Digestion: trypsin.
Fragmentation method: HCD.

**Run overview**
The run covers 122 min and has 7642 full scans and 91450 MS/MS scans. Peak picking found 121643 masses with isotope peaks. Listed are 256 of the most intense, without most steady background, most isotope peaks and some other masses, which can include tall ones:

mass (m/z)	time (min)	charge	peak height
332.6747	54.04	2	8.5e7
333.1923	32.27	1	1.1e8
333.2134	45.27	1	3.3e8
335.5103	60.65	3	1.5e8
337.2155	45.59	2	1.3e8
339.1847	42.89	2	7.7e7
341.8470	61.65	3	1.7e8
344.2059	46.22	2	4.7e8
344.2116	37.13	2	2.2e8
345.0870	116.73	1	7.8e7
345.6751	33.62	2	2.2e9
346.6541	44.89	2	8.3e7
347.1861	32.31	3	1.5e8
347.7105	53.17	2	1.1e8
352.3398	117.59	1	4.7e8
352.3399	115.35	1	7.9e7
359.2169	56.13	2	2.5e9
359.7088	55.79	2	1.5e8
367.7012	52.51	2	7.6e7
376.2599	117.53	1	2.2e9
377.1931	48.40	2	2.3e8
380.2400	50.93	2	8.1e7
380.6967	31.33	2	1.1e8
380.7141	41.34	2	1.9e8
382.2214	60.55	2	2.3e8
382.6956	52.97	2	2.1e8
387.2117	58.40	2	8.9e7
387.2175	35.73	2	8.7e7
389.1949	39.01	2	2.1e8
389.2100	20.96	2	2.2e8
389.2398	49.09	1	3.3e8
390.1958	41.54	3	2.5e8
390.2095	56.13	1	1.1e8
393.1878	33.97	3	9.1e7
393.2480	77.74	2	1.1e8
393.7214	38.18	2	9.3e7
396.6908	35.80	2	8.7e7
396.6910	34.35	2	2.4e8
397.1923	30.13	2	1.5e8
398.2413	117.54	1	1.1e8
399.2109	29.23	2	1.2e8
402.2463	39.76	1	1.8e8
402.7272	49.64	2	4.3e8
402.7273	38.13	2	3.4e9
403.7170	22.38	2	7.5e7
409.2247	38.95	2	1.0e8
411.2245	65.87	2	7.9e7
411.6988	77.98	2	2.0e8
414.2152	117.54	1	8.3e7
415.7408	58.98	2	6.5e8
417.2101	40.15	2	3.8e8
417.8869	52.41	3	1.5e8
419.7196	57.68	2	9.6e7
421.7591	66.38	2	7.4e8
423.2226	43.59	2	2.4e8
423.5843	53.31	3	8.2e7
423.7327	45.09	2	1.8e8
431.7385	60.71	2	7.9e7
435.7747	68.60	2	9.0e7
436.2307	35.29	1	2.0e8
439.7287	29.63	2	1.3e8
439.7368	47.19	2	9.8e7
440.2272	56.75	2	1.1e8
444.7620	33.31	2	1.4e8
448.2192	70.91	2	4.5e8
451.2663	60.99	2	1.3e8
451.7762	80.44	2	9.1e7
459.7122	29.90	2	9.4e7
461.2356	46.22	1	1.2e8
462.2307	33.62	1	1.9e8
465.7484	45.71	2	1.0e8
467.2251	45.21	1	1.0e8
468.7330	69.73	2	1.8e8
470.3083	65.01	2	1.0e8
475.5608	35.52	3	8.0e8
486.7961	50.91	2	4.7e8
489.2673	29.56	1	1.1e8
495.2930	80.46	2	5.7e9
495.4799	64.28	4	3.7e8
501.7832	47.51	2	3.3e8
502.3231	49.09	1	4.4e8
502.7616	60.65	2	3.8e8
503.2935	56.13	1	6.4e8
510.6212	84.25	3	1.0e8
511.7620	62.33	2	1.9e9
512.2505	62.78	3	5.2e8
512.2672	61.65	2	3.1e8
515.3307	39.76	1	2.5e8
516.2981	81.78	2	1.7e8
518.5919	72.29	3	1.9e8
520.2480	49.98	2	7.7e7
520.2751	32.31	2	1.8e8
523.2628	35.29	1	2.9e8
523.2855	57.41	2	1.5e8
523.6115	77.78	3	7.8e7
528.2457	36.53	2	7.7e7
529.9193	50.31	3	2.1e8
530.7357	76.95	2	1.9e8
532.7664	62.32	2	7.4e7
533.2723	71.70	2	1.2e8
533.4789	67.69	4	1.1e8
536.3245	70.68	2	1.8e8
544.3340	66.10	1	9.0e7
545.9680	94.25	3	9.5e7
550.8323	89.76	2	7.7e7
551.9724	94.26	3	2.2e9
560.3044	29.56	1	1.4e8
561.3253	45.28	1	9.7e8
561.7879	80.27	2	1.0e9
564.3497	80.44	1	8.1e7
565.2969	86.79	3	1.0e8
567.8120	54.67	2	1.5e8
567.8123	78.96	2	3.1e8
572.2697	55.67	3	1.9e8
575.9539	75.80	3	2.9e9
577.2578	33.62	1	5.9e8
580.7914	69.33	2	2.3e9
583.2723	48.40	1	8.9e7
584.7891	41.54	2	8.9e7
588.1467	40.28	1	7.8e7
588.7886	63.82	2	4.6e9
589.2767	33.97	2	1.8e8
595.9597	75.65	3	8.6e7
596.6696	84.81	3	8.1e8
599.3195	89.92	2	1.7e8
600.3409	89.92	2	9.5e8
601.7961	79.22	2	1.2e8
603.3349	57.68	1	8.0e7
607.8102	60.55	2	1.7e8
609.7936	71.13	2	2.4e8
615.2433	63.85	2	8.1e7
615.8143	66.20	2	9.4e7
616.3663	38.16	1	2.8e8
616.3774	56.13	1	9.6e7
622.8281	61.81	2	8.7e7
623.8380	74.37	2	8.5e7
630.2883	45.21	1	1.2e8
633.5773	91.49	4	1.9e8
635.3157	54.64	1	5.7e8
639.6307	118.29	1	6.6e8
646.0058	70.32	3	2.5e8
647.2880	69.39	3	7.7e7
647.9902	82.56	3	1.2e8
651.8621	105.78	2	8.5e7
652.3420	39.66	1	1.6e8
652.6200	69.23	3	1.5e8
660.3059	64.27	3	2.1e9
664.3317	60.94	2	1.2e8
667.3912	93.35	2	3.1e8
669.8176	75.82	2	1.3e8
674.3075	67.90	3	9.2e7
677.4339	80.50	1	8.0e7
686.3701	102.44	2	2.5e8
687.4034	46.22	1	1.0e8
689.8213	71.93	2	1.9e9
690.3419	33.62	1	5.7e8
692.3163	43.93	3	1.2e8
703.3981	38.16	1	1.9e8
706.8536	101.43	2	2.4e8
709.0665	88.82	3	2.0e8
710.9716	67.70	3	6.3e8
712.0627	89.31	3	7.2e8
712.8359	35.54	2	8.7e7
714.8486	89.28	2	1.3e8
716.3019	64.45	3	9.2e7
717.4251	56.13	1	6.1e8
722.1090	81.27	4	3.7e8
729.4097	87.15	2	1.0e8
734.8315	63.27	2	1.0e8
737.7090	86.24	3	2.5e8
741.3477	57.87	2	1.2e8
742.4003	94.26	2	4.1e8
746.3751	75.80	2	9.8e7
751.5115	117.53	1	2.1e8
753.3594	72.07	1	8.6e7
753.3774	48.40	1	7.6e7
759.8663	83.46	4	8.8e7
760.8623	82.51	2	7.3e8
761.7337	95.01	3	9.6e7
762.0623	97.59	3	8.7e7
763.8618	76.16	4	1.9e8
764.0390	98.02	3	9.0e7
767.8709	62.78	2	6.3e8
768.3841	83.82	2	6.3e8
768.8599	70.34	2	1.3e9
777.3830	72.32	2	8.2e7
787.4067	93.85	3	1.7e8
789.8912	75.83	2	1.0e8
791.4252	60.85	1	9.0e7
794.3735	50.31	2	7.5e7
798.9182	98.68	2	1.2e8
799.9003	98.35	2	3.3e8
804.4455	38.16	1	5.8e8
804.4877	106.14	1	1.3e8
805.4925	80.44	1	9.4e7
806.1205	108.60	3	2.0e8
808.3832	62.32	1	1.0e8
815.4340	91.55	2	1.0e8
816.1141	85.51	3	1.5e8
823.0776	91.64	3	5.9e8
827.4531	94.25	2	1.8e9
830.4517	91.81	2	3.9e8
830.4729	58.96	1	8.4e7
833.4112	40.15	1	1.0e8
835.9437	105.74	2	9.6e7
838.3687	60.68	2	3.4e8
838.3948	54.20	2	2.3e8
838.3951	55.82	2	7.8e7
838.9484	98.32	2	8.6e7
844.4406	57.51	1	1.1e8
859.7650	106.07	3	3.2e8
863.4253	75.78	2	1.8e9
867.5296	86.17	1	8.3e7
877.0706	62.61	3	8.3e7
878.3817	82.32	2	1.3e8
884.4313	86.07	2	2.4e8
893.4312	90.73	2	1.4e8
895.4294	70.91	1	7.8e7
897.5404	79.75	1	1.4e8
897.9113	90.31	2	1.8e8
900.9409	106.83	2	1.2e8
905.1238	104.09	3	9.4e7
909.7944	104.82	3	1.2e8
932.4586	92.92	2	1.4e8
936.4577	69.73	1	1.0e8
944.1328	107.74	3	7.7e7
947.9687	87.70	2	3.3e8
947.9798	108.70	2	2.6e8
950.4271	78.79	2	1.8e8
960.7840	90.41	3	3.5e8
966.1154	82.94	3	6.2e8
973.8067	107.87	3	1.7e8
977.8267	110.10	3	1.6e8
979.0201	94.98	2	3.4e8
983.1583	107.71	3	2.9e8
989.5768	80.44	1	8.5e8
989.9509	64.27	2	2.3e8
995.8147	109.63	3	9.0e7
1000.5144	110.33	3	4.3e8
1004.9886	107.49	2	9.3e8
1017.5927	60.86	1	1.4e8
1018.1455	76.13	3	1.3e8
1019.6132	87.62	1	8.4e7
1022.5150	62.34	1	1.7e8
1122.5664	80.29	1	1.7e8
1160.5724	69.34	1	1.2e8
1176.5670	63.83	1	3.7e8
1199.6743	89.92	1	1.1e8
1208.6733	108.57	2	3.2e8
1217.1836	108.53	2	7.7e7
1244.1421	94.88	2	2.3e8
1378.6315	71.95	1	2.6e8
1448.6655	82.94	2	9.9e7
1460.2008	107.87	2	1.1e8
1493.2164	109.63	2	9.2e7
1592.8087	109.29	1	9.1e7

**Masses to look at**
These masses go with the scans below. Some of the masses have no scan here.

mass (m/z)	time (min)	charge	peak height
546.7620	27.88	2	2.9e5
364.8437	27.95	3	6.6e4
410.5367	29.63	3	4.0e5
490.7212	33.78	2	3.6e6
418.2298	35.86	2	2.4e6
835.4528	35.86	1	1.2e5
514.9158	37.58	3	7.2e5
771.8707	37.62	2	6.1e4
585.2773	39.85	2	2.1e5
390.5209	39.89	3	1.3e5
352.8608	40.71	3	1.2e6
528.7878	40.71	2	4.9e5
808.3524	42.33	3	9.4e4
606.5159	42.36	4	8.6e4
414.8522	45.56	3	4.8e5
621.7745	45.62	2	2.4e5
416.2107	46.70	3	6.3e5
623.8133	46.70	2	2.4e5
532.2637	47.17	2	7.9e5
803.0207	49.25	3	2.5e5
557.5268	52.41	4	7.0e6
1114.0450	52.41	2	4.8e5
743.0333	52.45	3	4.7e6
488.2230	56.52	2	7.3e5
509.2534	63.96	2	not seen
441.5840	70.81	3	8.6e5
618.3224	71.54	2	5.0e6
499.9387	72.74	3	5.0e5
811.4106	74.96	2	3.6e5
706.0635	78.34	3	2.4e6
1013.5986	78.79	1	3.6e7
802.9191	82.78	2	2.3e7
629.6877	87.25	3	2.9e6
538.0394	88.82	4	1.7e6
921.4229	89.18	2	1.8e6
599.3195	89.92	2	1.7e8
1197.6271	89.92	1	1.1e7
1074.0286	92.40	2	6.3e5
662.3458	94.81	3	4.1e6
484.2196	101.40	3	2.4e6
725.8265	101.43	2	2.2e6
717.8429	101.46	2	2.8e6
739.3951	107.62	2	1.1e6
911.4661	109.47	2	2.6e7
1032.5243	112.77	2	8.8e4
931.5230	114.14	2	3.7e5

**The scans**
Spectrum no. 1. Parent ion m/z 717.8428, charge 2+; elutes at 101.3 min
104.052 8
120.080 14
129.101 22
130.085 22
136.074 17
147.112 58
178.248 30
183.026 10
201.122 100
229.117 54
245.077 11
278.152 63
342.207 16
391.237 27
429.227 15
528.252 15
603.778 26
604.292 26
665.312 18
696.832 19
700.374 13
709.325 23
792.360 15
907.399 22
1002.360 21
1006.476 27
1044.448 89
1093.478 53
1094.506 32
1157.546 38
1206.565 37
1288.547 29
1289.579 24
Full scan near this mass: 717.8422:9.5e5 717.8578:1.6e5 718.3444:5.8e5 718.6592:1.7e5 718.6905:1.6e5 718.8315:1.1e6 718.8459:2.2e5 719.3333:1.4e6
Possible sequences: {"DILSVDYTDIMK, carrying a sodium ion in place of a proton (+21.982 Da) at an undetermined site": 0.90}
Ions assigned: {"201.122": "a2", "1044.448": "b9", "278.152": "y2", "147.112": "y1", "229.117": "b2", "1093.478": "y9", "1157.546": "b10", "1206.565": "y10", "391.237": "y3", "603.778": "y10++", "709.325": "precursor-NH3++", "907.399": "y7", "129.101": "y1-H2O", "130.085": "y1-NH3", "136.074": "Imm-Y", "342.207": "b3", "429.227": "b4", "792.360": "y6", "528.252": "y4", "104.052": "Imm-M"}

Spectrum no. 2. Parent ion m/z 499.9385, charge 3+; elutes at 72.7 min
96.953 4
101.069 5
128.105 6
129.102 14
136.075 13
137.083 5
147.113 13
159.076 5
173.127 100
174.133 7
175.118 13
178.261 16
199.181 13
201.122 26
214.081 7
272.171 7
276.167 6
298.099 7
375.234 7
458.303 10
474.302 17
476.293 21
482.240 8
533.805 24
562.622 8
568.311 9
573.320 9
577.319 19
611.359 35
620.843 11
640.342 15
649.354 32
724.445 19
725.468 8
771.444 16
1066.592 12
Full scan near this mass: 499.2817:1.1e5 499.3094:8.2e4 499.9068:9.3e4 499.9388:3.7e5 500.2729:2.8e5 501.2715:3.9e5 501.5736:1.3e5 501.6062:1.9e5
Possible sequences: {"TVGSSN(deam)GGLIHVVTR": 0.98}
Ions assigned: {"173.127": "a2", "611.359": "y5", "649.354": "y13++", "201.122": "b2", "533.805": "y10++", "476.293": "y9++", "577.319": "y11++", "724.445": "y6", "474.302": "y4", "640.342": "y13-H2O++", "175.118": "y1", "1066.592": "y10", "620.843": "y12++", "568.311": "y11-H2O++", "375.234": "y3", "174.133": "a2 isotope", "276.167": "y2"}

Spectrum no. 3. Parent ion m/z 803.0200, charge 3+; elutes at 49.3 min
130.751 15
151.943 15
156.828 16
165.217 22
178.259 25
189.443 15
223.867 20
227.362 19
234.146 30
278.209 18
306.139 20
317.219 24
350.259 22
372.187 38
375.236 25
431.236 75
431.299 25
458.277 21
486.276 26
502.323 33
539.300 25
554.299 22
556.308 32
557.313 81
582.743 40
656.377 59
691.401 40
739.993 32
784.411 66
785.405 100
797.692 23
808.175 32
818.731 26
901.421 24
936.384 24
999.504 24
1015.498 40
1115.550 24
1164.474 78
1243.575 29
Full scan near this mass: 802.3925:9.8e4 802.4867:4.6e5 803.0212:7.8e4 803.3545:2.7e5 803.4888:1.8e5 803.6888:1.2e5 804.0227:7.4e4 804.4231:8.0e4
Possible sequences: {"APQKEESKESEPMEVDEDDSK": 0.60}
Ions assigned: {"1164.474": "y10", "582.743": "y10++", "234.146": "y2", "1243.575": "b11", "936.384": "y8", "554.299": "b5"}

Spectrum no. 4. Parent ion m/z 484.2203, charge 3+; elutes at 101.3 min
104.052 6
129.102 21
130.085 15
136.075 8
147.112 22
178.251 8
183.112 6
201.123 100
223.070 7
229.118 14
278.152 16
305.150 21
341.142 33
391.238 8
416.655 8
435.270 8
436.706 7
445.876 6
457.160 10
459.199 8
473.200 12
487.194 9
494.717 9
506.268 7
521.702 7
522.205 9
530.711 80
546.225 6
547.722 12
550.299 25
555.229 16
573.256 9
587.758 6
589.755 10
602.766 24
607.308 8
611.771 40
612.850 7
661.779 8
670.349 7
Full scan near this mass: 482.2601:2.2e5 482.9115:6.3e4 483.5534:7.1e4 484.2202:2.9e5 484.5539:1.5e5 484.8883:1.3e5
Against scan 1, this peptide measures about 15.97 Da heavier. Shared peaks include scan 1's b2, y1, y2 and y3. Shifted by that mass, divided by the ion's charge: scan 1's y10++ to 611.771.
Possible sequences: {"DILSVDYTDIMK, carrying a calcium ion in place of two protons (+37.947 Da) at an undetermined site": 0.90}
Ions assigned: {"201.123": "a2", "611.771": "y10++", "602.766": "y10-H2O++", "147.112": "y1", "129.102": "y1-H2O", "555.229": "y9++", "278.152": "y2", "130.085": "y1-NH3", "229.118": "b2", "607.308": "y5", "136.075": "Imm-Y", "391.238": "y3", "506.268": "y4", "104.052": "Imm-M", "445.876": "y11+++", "546.225": "y9-H2O++"}

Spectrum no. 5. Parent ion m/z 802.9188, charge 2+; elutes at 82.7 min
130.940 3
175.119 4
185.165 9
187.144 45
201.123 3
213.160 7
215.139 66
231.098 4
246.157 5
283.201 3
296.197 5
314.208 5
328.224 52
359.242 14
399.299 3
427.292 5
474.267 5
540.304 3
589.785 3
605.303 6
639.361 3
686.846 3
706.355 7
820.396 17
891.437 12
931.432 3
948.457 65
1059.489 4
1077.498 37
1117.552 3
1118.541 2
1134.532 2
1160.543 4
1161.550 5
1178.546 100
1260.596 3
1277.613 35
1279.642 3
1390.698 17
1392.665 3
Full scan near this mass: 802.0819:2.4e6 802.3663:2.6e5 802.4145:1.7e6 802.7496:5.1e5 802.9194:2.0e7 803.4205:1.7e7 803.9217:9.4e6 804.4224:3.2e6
Possible sequences: {"TILVTEGANTMDIAR": 0.99}
Ions assigned: {"1178.546": "y11", "215.139": "b2", "948.457": "y9", "328.224": "b3", "187.144": "a2", "1077.498": "y10", "1277.613": "y12", "1390.698": "y13", "820.396": "y7", "359.242": "y3", "891.437": "y8", "185.165": "int. LV-CO", "213.160": "int. LV", "706.355": "y6", "605.303": "y5", "427.292": "b4", "474.267": "y4", "314.208": "int. LVT", "1161.550": "y11-H2O isotope", "246.157": "y2", "296.197": "int. LVT-H2O", "1160.543": "y11-H2O", "175.119": "y1", "1059.489": "y10-H2O", "231.098": "int. TE", "931.432": "y9-NH3", "399.299": "a4", "201.123": "int. VT", "686.846": "y13-H2O++", "1260.596": "y12-NH3"}

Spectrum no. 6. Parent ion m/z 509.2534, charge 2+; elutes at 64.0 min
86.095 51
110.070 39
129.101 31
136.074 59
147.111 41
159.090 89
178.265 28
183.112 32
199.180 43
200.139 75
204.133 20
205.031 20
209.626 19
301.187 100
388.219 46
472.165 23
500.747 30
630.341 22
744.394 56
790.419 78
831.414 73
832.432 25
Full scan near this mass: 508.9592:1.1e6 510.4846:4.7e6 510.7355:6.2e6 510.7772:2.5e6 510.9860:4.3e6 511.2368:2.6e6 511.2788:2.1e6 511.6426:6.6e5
Possible sequences: {"WSNELSPGK": 0.99}
Ions assigned: {"301.187": "y3", "159.090": "Imm-W", "831.414": "y8", "744.394": "y7", "86.095": "Imm-L/I", "388.219": "y4", "147.111": "y1", "129.101": "y1-H2O", "500.747": "precursor-NH3++", "630.341": "y6", "204.133": "y2"}

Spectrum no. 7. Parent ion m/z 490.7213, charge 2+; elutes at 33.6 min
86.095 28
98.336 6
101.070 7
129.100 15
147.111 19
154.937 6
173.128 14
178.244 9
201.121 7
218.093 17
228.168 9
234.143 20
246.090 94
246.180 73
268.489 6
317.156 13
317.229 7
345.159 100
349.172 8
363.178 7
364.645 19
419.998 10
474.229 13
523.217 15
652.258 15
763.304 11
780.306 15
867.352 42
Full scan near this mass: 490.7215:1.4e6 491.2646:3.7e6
Possible sequences: {"LSQEC[+71.0371]DSK": 0.90}
Ions assigned: {"867.352": "y7", "86.095": "Imm-L/I", "234.143": "y2", "147.111": "y1", "780.306": "y6", "652.258": "y5", "523.217": "y4", "129.100": "y1-H2O", "173.128": "a2", "763.304": "y6-NH3", "349.172": "y3", "101.070": "Imm-Q", "201.121": "b2"}

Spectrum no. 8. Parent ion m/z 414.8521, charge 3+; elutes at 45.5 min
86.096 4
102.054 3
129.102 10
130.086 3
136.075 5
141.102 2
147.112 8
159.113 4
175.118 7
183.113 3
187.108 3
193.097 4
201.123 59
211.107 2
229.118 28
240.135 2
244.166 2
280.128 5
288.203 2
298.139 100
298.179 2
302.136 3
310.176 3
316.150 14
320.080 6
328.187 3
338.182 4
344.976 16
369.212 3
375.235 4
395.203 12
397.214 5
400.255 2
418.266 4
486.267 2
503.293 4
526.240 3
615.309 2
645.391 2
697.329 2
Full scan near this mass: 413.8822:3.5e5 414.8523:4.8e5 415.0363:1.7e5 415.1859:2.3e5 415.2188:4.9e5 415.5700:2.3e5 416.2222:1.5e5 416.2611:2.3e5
Possible sequences: {"EKDTENMGYR": 0.90}
Ions assigned: {"395.203": "y3", "175.118": "y1", "136.075": "Imm-Y", "338.182": "y2", "526.240": "y4", "102.054": "a1", "302.136": "b5++", "240.135": "b2-H2O"}

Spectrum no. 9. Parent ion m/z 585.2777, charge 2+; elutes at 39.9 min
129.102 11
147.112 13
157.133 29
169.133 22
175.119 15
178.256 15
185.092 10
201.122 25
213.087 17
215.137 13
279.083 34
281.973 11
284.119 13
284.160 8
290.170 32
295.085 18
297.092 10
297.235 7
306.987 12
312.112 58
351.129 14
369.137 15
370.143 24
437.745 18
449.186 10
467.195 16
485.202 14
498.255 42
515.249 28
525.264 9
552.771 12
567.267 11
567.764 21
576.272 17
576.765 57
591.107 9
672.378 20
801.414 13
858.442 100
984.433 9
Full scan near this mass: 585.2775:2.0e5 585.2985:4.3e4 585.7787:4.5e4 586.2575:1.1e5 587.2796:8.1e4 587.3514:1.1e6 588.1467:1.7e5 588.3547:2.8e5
Possible sequences: {"C[+71.0371]HGEGVQVNR": 0.90}
Ions assigned: {"858.442": "y8", "312.112": "b2", "576.765": "precursor-NH3++", "498.255": "y9++", "672.378": "y6", "576.272": "precursor-H2O++", "369.137": "b3", "175.119": "y1", "801.414": "y7", "284.119": "a2"}

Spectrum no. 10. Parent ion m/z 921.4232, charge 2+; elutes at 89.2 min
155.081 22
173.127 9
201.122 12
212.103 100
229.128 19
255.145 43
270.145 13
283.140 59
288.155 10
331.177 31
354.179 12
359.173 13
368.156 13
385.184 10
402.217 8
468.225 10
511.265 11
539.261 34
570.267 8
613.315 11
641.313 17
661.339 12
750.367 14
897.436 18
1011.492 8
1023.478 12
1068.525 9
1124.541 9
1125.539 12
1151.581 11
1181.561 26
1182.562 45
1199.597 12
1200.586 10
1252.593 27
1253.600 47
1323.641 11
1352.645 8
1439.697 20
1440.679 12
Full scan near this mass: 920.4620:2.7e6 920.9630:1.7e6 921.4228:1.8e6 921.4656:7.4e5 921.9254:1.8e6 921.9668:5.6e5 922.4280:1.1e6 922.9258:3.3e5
Possible sequences: {"DSNTTATKEEFDDQLK": 0.60}
Ions assigned: {"1252.593": "y10", "1023.478": "y8", "1323.641": "y11"}

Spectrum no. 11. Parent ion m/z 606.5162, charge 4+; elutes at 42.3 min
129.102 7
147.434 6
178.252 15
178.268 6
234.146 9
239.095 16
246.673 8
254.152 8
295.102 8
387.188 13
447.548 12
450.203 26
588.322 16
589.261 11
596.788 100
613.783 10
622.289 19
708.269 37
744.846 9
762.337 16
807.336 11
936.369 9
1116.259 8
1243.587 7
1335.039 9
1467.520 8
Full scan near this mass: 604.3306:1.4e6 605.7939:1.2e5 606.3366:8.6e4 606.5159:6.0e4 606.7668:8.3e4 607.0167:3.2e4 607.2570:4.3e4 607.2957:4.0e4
Possible sequences: {"APQKEESKESEPM(ox)EVDEDDSK": 0.90}
Ions assigned: {"708.269": "y6", "622.289": "b11++", "387.188": "int. KEE", "447.548": "b12+++", "807.336": "y7", "613.783": "b11-NH3++", "936.369": "y8", "234.146": "y2", "129.102": "y1-H2O", "1243.587": "b11"}

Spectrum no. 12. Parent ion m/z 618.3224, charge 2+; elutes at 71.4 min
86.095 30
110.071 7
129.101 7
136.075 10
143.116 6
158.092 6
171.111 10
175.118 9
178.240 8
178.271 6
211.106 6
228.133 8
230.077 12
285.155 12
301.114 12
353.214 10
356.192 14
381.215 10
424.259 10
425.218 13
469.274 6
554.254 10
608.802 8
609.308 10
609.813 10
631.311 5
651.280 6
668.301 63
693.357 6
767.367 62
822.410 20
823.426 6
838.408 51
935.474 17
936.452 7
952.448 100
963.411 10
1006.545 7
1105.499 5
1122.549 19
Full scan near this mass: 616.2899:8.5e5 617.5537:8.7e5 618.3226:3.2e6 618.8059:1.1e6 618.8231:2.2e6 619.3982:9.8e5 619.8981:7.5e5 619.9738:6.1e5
Possible sequences: {"LGINAVNESYR": 0.99}
Ions assigned: {"952.448": "y8", "668.301": "y5", "767.367": "y6", "838.408": "y7", "86.095": "Imm-L/I", "1122.549": "y10", "356.192": "int. GINA", "425.218": "y3", "285.155": "int. GIN", "381.215": "b4-NH3", "136.075": "Imm-Y", "171.111": "b2", "609.813": "precursor-NH3++", "554.254": "y4", "609.308": "precursor-H2O++", "175.118": "y1", "228.133": "int. IN", "143.116": "a2", "158.092": "y1-NH3", "651.280": "y5-NH3", "469.274": "b5"}

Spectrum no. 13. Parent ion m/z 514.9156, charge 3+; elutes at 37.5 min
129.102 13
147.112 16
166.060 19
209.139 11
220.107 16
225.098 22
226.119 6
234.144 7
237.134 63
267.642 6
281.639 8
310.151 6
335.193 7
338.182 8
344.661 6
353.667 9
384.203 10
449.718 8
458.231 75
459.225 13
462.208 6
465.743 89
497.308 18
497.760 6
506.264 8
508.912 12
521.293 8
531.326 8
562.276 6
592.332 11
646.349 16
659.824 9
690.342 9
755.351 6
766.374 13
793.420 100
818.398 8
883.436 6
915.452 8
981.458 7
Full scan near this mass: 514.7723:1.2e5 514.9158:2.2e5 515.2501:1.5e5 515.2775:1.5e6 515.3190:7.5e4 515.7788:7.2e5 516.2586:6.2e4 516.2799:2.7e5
Possible sequences: {"SHISHGSAC[+71.0371]ASVTSK": 0.90}
Ions assigned: {"225.098": "b2", "147.112": "y1", "129.102": "y1-H2O", "766.374": "y7", "508.912": "precursor-H2O+++", "592.332": "y6", "353.667": "b7++", "659.824": "y13++", "281.639": "b5++", "338.182": "b3", "521.293": "y5", "335.193": "y3", "981.458": "y10", "234.144": "y2", "344.661": "b7-H2O++", "310.151": "b6++", "562.276": "b5"}

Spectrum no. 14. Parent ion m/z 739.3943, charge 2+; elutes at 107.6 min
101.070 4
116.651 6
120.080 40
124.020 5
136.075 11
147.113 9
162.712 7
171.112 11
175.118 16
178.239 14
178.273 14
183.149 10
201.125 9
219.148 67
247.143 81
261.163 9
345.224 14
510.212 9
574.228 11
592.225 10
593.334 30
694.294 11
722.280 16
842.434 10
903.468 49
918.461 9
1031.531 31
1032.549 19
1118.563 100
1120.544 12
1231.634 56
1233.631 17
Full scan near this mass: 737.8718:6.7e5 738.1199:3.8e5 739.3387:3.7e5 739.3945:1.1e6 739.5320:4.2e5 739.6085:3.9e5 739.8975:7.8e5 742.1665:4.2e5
Possible sequences: {"VFLSQYFFTGLR": 0.99}
Ions assigned: {"1118.563": "y9", "247.143": "b2", "219.148": "a2", "1231.634": "y10", "903.468": "y7", "120.080": "Imm-F", "1031.531": "y8", "593.334": "y5", "175.118": "y1", "345.224": "y3", "136.075": "Imm-Y", "171.112": "int. GL", "101.070": "Imm-Q"}

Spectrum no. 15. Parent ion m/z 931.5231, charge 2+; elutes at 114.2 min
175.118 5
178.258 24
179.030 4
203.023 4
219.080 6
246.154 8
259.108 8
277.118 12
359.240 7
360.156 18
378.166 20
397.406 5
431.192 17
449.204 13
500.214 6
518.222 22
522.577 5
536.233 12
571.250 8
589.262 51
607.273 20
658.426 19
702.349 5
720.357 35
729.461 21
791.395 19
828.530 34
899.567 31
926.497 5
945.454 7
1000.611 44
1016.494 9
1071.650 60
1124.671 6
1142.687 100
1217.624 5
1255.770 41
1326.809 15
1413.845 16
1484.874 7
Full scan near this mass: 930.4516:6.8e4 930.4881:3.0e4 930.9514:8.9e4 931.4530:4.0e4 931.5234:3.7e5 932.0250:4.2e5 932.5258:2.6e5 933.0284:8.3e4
Possible sequences: {"ADVYSALLLLWEILSR": 0.55, "ADVYSLALLLWEILSR": 0.20}
The peaks leave doubt about the order of one residue pair.
Ions assigned (top candidate): {"1142.687": "y9", "589.262": "b6-H2O", "1255.770": "y10", "720.357": "b7", "518.222": "b5-H2O", "607.273": "b6", "378.166": "int. DVY", "431.192": "b4-H2O", "1413.845": "y12", "1326.809": "y11", "449.204": "b4", "536.233": "b5", "1124.671": "y9-H2O", "702.349": "b7-H2O", "175.118": "y1"}

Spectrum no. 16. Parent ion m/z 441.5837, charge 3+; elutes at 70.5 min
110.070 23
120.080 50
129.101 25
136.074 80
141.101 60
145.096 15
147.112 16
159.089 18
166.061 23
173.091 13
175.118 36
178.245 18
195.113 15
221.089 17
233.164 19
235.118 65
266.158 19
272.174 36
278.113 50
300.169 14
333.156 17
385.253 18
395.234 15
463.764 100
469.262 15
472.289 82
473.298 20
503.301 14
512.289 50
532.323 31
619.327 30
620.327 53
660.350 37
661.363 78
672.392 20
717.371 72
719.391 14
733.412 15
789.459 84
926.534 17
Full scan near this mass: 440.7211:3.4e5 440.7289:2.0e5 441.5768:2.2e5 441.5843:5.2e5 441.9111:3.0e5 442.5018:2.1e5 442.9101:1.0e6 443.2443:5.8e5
Possible sequences: {"IWPHKEFPLR": 0.99}
Ions assigned: {"463.764": "y7++", "789.459": "y6", "661.363": "y5", "235.118": "int. PH", "120.080": "Imm-F", "512.289": "y8++", "272.174": "a2", "175.118": "y1", "532.323": "y4", "110.070": "Imm-H", "266.158": "int. HK", "159.089": "Imm-W", "385.253": "y3", "395.234": "y6++", "300.169": "b2"}
Apparently also in the isolation window: YGGMPSLR, charge 2, m/z 440.72; its peaks: b2 221.089, b3 278.113, y4 472.289, y6 660.350, y7 717.371

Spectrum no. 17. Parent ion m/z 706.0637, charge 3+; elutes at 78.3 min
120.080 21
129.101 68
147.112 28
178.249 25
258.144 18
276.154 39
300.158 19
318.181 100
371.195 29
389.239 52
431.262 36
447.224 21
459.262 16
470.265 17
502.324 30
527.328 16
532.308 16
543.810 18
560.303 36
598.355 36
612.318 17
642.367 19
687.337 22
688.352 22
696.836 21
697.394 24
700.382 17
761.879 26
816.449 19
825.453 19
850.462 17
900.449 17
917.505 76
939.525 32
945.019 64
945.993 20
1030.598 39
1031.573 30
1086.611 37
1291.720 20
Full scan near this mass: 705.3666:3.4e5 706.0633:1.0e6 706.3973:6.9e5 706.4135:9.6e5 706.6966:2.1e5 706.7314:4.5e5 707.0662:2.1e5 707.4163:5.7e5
Possible sequences: {"KVAEVAVQNFITNDKVNVK": 0.99}
Ions assigned: {"917.505": "y8", "945.019": "y17++", "1030.598": "y9", "1086.611": "b10", "598.355": "b6", "939.525": "b9", "371.195": "int. AEVA", "147.112": "y1", "120.080": "Imm-F", "1291.720": "y11", "642.367": "b12-NH3++", "300.158": "int. VAE", "816.449": "y7", "543.810": "b10++", "470.265": "b9++", "700.382": "precursor-NH3+++", "527.328": "b5", "459.262": "y8++"}

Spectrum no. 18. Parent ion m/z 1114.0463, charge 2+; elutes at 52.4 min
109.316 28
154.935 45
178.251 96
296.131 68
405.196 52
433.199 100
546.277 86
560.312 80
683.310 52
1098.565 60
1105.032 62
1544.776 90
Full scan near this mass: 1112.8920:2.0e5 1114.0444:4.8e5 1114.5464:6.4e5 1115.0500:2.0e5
Possible sequences: {"SAHHIHSASSNPDINVVDAQK": 0.90}
Ions assigned: {"433.199": "b4", "1544.776": "y15", "546.277": "b5", "560.312": "y5", "296.131": "b3", "1105.032": "precursor-H2O++", "1098.565": "y10"}

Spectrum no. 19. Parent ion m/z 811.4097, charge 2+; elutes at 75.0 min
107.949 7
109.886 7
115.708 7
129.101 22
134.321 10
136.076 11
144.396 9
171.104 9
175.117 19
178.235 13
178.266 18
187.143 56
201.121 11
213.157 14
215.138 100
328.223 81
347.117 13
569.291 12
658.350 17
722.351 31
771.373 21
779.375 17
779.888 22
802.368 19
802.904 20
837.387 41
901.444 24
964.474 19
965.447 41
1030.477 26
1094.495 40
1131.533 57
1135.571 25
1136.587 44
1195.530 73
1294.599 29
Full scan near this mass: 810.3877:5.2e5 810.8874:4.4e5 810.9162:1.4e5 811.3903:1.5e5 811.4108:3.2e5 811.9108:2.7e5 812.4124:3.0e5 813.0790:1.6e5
Compared with scan 5, this peptide measures about 16.98 Da heavier. Recurring here: that scan's b2, b3 and y1. Moved by the same mass: that scan's y7 to 837.387, y9 to 965.447, y10 to 1094.495, y11 to 1195.530, y12 to 1294.599.
Possible sequences: {"TILVTEGAN(deam)TM(ox)DIAR": 0.98}
Ions assigned: {"215.138": "b2", "328.223": "b3", "1195.530": "y11", "1131.533": "b11-NH3", "187.143": "a2", "965.447": "y9", "837.387": "y7", "1094.495": "y10", "722.351": "y6", "1294.599": "y12", "1030.477": "y10-CH4SO", "901.444": "y9-CH4SO", "802.904": "precursor-NH3++", "175.117": "y1", "658.350": "y6-CH4SO"}

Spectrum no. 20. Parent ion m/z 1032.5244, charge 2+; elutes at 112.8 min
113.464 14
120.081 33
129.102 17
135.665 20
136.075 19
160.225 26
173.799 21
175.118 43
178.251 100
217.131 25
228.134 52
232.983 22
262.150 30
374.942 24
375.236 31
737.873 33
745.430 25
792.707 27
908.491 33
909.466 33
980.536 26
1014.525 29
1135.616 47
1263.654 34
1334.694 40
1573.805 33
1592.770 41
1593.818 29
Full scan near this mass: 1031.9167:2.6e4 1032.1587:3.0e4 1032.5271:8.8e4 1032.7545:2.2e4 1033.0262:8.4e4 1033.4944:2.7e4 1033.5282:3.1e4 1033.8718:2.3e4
Possible sequences: {"LNMLEEAQNLYQELLSR": 0.99}
Ions assigned: {"228.134": "b2", "1135.616": "y9", "175.118": "y1", "1592.770": "y13", "1334.694": "y11", "1263.654": "y10", "908.491": "y7", "375.236": "y3", "262.150": "y2", "745.430": "y6", "136.075": "Imm-Y"}

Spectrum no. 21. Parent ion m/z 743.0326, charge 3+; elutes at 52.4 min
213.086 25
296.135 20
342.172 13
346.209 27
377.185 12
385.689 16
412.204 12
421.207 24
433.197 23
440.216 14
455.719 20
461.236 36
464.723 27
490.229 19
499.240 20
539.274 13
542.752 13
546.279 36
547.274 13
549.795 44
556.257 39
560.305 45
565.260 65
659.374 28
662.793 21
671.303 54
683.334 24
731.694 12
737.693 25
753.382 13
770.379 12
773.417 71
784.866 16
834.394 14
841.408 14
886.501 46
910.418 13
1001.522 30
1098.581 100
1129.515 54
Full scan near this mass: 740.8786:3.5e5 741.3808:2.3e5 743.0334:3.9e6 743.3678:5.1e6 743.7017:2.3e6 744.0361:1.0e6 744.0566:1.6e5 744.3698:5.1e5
The same neutral mass as scan 18, at another charge and at about the same time. Recurring here: scan 18's b3, b4, b5, y5 and y10.
Possible sequences: {"SAHHIHSASSNPDINVVDAQK": 0.99}
Ions assigned: {"1098.581": "y10", "773.417": "y7", "565.260": "b11++", "1129.515": "b11", "671.303": "b13++", "886.501": "y8", "560.305": "y5", "549.795": "y10++", "556.257": "b11-H2O++", "546.279": "b5", "461.236": "y4", "1001.522": "y9", "659.374": "y6", "464.723": "b9++", "346.209": "y3", "213.086": "int. PD", "421.207": "b8++", "683.334": "b6", "433.197": "b4", "662.793": "b13-NH3++", "455.719": "b9-H2O++", "296.135": "b3", "385.689": "b7++", "784.866": "b15++", "440.216": "int. NPDI", "841.408": "b8", "834.394": "b16++", "342.172": "b6++", "412.204": "b8-H2O++"}

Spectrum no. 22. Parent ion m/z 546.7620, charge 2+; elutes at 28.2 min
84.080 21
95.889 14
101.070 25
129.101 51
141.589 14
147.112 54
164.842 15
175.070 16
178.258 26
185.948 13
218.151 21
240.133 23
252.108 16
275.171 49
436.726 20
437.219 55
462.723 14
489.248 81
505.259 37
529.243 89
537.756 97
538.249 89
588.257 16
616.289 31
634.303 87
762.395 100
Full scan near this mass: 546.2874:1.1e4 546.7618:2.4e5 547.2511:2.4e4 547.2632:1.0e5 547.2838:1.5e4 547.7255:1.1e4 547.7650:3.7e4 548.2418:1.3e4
Possible sequences: {"DSQKETEGAK": 0.99}
Ions assigned: {"762.395": "y7", "537.756": "precursor-H2O++", "538.249": "precursor-NH3++", "634.303": "y6", "489.248": "y9++", "437.219": "y8-NH3++", "147.112": "y1", "129.101": "y1-H2O", "275.171": "y3", "505.259": "y5", "616.289": "y6-H2O", "101.070": "Imm-Q", "218.151": "y2", "84.080": "Imm-K-NH3", "436.726": "y8-H2O++", "588.257": "b5", "175.070": "a2"}

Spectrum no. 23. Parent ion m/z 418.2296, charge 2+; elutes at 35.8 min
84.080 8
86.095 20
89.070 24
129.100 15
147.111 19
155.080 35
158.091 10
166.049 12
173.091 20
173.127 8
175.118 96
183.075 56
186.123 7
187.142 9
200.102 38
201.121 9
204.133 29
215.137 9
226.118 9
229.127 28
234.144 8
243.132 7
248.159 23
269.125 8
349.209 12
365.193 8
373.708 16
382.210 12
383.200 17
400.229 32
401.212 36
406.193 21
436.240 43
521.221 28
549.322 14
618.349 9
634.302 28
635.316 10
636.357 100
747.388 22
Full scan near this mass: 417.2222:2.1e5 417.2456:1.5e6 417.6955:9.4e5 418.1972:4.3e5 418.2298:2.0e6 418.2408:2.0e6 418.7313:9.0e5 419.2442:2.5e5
Possible sequences: {"AQSISTTK": 0.99}
Ions assigned: {"636.357": "y6", "183.075": "b2-NH3", "436.240": "y4", "200.102": "b2", "248.159": "y2", "747.388": "y7-NH3", "86.095": "Imm-L/I", "147.111": "y1", "383.200": "b4-NH3", "373.708": "y7-H2O++", "129.100": "y1-H2O", "549.322": "y5", "382.210": "b4-H2O", "349.209": "y3", "201.121": "int. SI", "618.349": "y6-H2O", "173.127": "int. SI-CO", "84.080": "Imm-K-NH3", "269.125": "b3-H2O"}

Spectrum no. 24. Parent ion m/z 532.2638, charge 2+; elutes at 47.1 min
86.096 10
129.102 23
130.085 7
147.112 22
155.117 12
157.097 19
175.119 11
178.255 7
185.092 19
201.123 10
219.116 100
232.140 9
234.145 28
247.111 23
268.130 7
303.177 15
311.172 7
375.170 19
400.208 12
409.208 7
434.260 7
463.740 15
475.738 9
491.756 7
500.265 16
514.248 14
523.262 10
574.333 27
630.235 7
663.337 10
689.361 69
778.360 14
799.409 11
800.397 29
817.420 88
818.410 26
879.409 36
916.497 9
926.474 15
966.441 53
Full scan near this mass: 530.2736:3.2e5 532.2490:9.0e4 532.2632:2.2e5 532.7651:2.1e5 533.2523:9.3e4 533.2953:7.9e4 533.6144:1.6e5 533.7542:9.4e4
Possible sequences: {"M(ox)VQN(deam)GTIAGR": 0.99}
Ions assigned: {"219.116": "a2", "817.420": "y8", "689.361": "y7", "800.397": "y8-NH3", "574.333": "y6", "247.111": "b2", "375.170": "b3", "500.265": "precursor-CH4SO++", "303.177": "y3", "400.208": "y8-H2O++", "175.119": "y1", "799.409": "y8-H2O", "86.096": "Imm-L/I", "523.262": "precursor-H2O++", "232.140": "y2", "916.497": "y9", "409.208": "y8++", "311.172": "b3-CH4SO"}

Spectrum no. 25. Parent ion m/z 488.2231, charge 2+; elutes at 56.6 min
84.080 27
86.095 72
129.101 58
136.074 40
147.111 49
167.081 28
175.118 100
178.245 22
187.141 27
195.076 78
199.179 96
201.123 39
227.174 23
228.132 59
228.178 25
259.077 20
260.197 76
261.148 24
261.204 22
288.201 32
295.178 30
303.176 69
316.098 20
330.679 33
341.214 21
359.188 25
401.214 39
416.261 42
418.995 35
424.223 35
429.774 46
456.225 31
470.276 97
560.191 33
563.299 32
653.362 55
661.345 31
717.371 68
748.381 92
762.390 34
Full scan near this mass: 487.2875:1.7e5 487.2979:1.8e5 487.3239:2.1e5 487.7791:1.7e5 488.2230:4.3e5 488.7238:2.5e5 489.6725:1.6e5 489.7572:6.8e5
Possible sequences: {"(pyro)-QM(ox)GPM(ox)IQR": 0.99}
Ions assigned: {"175.118": "y1", "195.076": "b2-CH4SO", "86.095": "Imm-L/I", "303.176": "y2", "717.371": "y6", "416.261": "y3", "560.191": "b5", "330.679": "y5++", "563.299": "y4", "456.225": "precursor-CH4SO++", "359.188": "y6++", "259.077": "b2", "316.098": "b3"}

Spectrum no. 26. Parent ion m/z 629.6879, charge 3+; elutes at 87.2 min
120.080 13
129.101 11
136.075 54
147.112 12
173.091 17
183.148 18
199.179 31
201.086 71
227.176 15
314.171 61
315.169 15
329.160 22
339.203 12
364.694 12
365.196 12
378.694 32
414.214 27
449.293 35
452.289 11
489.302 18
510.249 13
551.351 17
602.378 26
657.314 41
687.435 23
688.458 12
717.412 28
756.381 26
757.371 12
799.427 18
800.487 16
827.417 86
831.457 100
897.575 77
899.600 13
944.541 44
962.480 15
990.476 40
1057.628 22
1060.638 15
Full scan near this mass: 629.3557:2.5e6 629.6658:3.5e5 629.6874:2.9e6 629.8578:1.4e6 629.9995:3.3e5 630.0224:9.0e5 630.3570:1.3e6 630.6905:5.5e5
Possible sequences: {"RHSEFVAYPIQLVVTK": 0.90}
Ions assigned: {"827.417": "b7", "897.575": "y8", "136.075": "Imm-Y", "657.314": "b5", "990.476": "b8", "449.293": "y8++", "378.694": "b6++", "414.214": "b7++", "756.381": "b6", "687.435": "y6", "329.160": "b5++", "799.427": "a7", "962.480": "a8", "1060.638": "y9", "510.249": "b4", "120.080": "Imm-F", "147.112": "y1", "339.203": "int. PIQ", "452.289": "int. PIQL", "129.101": "y1-H2O"}

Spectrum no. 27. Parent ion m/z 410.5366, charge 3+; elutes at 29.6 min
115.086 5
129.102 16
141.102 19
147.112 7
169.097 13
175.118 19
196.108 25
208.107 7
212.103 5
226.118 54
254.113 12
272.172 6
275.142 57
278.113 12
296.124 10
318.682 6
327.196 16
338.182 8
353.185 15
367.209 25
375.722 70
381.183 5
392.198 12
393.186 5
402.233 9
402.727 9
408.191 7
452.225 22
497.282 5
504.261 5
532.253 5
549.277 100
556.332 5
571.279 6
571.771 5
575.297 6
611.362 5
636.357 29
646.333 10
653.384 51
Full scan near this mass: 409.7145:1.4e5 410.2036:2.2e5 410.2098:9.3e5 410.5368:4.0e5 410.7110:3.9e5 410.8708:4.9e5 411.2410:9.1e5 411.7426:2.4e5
Possible sequences: {"AQDKLEHC[+71.0371]SK": 0.60}
Ions assigned: {"129.102": "y1-H2O", "147.112": "y1", "408.191": "y3", "571.279": "y9-NH3++"}

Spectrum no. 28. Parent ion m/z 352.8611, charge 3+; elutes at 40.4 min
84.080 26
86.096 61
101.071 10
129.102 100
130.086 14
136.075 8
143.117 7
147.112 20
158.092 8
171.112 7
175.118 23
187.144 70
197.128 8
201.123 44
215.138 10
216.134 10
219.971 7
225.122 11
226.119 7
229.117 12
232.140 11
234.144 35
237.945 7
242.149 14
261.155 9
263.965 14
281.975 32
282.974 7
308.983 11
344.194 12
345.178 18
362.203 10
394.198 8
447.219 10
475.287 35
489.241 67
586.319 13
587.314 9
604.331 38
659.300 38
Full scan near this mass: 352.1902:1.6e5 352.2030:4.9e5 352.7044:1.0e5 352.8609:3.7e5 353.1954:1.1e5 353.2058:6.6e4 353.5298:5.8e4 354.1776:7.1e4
Possible sequences: {"IGVKPN(deam)GENK": 0.95}
Ions assigned: {"129.102": "y1-H2O", "86.096": "Imm-L/I", "659.300": "y6", "84.080": "Imm-K-NH3", "147.112": "y1", "130.086": "y1-NH3", "447.219": "y4", "261.155": "y2", "394.198": "y7++", "143.117": "a2", "171.112": "b2"}

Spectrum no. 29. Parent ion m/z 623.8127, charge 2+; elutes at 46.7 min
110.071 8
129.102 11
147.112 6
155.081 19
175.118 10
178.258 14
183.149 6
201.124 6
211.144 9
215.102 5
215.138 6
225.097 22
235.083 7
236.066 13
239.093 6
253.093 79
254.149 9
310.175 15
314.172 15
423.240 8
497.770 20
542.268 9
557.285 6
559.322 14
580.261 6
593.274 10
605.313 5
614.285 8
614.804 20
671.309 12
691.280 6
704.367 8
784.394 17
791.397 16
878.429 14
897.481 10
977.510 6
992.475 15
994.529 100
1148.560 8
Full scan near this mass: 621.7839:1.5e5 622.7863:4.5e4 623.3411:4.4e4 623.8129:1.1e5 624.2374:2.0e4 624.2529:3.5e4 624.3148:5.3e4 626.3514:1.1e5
Possible sequences: {"DHPIIEEHTR": 0.99}
Ions assigned: {"994.529": "y8", "253.093": "b2", "225.097": "a2", "614.804": "precursor-H2O++", "497.770": "y8++", "784.394": "y6", "671.309": "y5", "175.118": "y1", "897.481": "y7", "211.144": "int. PI", "542.268": "y4", "110.071": "Imm-H", "235.083": "b2-H2O", "183.149": "int. PI-CO", "977.510": "y8-NH3"}

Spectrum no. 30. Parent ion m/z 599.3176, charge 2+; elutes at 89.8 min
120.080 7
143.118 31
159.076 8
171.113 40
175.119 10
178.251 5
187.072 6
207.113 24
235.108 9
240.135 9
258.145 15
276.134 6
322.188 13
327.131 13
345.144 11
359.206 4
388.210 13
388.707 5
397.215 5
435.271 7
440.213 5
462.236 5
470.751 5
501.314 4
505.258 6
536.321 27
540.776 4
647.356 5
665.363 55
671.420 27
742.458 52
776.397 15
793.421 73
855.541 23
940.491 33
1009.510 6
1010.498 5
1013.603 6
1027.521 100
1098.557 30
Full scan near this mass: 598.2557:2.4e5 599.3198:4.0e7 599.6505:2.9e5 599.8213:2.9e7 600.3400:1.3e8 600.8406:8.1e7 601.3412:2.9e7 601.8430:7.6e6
Possible sequences: {"VASFQETLFR": 0.99}
Ions assigned: {"1027.521": "y8", "793.421": "y6", "665.363": "y5", "171.113": "b2", "940.491": "y7", "143.118": "a2", "1098.557": "y9", "536.321": "y4", "207.113": "int. SF-CO", "258.145": "b3", "776.397": "y6-NH3", "388.210": "y6-H2O++", "322.188": "y2", "175.119": "y1", "235.108": "int. SF", "240.135": "b3-H2O", "159.076": "int. AS", "435.271": "y3", "120.080": "Imm-F", "1009.510": "y8-H2O", "505.258": "y8-H2O++", "276.134": "int. FQ", "1010.498": "y8-NH3", "462.236": "y7-NH3++", "647.356": "y5-H2O", "470.751": "y7++", "397.215": "y6++", "540.776": "y9-H2O++"}

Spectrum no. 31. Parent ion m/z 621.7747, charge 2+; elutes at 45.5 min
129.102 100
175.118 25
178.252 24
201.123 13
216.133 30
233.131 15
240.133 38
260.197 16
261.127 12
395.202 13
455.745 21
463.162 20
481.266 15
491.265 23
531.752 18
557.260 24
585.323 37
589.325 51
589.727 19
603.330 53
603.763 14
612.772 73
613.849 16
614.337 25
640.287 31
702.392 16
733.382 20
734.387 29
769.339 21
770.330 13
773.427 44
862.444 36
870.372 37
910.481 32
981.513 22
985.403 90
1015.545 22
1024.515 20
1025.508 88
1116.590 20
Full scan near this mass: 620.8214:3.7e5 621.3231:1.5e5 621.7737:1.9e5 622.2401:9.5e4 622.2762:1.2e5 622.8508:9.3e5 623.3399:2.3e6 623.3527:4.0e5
Possible sequences: {"EKDTENMGYR": 0.99}
Ions assigned: {"985.403": "y8", "612.772": "precursor-H2O++", "240.133": "b2-H2O", "870.372": "y7", "640.287": "y5", "175.118": "y1", "557.260": "y9++", "769.339": "y6", "395.202": "y3"}

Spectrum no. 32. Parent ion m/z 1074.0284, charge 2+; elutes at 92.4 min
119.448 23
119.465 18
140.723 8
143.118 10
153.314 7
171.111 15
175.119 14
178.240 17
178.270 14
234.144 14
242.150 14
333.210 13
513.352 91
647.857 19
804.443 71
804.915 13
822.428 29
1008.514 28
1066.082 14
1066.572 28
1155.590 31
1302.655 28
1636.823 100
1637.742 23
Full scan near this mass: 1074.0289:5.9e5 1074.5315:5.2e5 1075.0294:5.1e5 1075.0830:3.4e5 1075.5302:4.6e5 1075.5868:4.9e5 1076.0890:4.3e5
Possible sequences: {"AVATEANSTFFSVSSSDLVSK": 0.90}
Ions assigned: {"1155.590": "y11", "822.428": "y8", "1302.655": "y12", "1008.514": "y10", "171.111": "b2", "234.144": "y2", "242.150": "b3", "333.210": "y3", "143.118": "a2"}

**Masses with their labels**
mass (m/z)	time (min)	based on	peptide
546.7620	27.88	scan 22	DSQKETEGAK
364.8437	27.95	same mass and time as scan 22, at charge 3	DSQKETEGAK
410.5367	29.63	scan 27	AQDKLEHC[+71.0371]SK (uncertain)
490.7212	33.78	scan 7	LSQEC[+71.0371]DSK
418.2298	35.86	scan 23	AQSISTTK
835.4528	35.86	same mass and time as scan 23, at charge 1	AQSISTTK
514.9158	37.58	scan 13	SHISHGSAC[+71.0371]ASVTSK
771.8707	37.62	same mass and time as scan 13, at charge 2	SHISHGSAC[+71.0371]ASVTSK
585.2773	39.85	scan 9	C[+71.0371]HGEGVQVNR
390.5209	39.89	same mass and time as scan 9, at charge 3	C[+71.0371]HGEGVQVNR
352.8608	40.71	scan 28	IGVKPN(deam)GENK
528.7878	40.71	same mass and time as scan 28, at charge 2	IGVKPN(deam)GENK
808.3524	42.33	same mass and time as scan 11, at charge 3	APQKEESKESEPM(ox)EVDEDDSK
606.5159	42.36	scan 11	APQKEESKESEPM(ox)EVDEDDSK
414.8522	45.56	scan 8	EKDTENMGYR
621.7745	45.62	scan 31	EKDTENMGYR
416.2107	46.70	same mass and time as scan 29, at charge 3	DHPIIEEHTR
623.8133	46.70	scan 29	DHPIIEEHTR
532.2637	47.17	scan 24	M(ox)VQN(deam)GTIAGR
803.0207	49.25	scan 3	APQKEESKESEPMEVDEDDSK (uncertain)
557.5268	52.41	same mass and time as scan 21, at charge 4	SAHHIHSASSNPDINVVDAQK
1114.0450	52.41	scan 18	SAHHIHSASSNPDINVVDAQK
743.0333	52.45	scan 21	SAHHIHSASSNPDINVVDAQK
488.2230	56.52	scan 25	(pyro)-QM(ox)GPM(ox)IQR
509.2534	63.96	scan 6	WSNELSPGK
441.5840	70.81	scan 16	IWPHKEFPLR
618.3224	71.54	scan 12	LGINAVNESYR
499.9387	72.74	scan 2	TVGSSN(deam)GGLIHVVTR
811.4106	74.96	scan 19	TILVTEGAN(deam)TM(ox)DIAR
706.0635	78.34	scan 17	KVAEVAVQNFITNDKVNVK
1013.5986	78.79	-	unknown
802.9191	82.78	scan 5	TILVTEGANTMDIAR
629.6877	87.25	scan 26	RHSEFVAYPIQLVVTK
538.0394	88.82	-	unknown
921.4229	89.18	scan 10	DSNTTATKEEFDDQLK (uncertain)
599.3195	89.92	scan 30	VASFQETLFR
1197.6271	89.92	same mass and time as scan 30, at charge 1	VASFQETLFR
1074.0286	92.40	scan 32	AVATEANSTFFSVSSSDLVSK
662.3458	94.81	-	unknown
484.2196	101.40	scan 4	DILSVDYTDIMK and a calcium ion in place of two protons (+37.947 Da), position not fixed by the fragments
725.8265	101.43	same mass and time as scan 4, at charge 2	DILSVDYTDIMK plus a calcium ion in place of two protons (+37.947 Da), site not determined
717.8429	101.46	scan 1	DILSVDYTDIMK and a sodium ion in place of a proton (+21.982 Da), position not fixed by the fragments
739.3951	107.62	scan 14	VFLSQYFFTGLR
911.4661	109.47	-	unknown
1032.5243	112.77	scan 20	LNMLEEAQNLYQELLSR
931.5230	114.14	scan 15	ADVYSALLLLWEILSR (uncertain)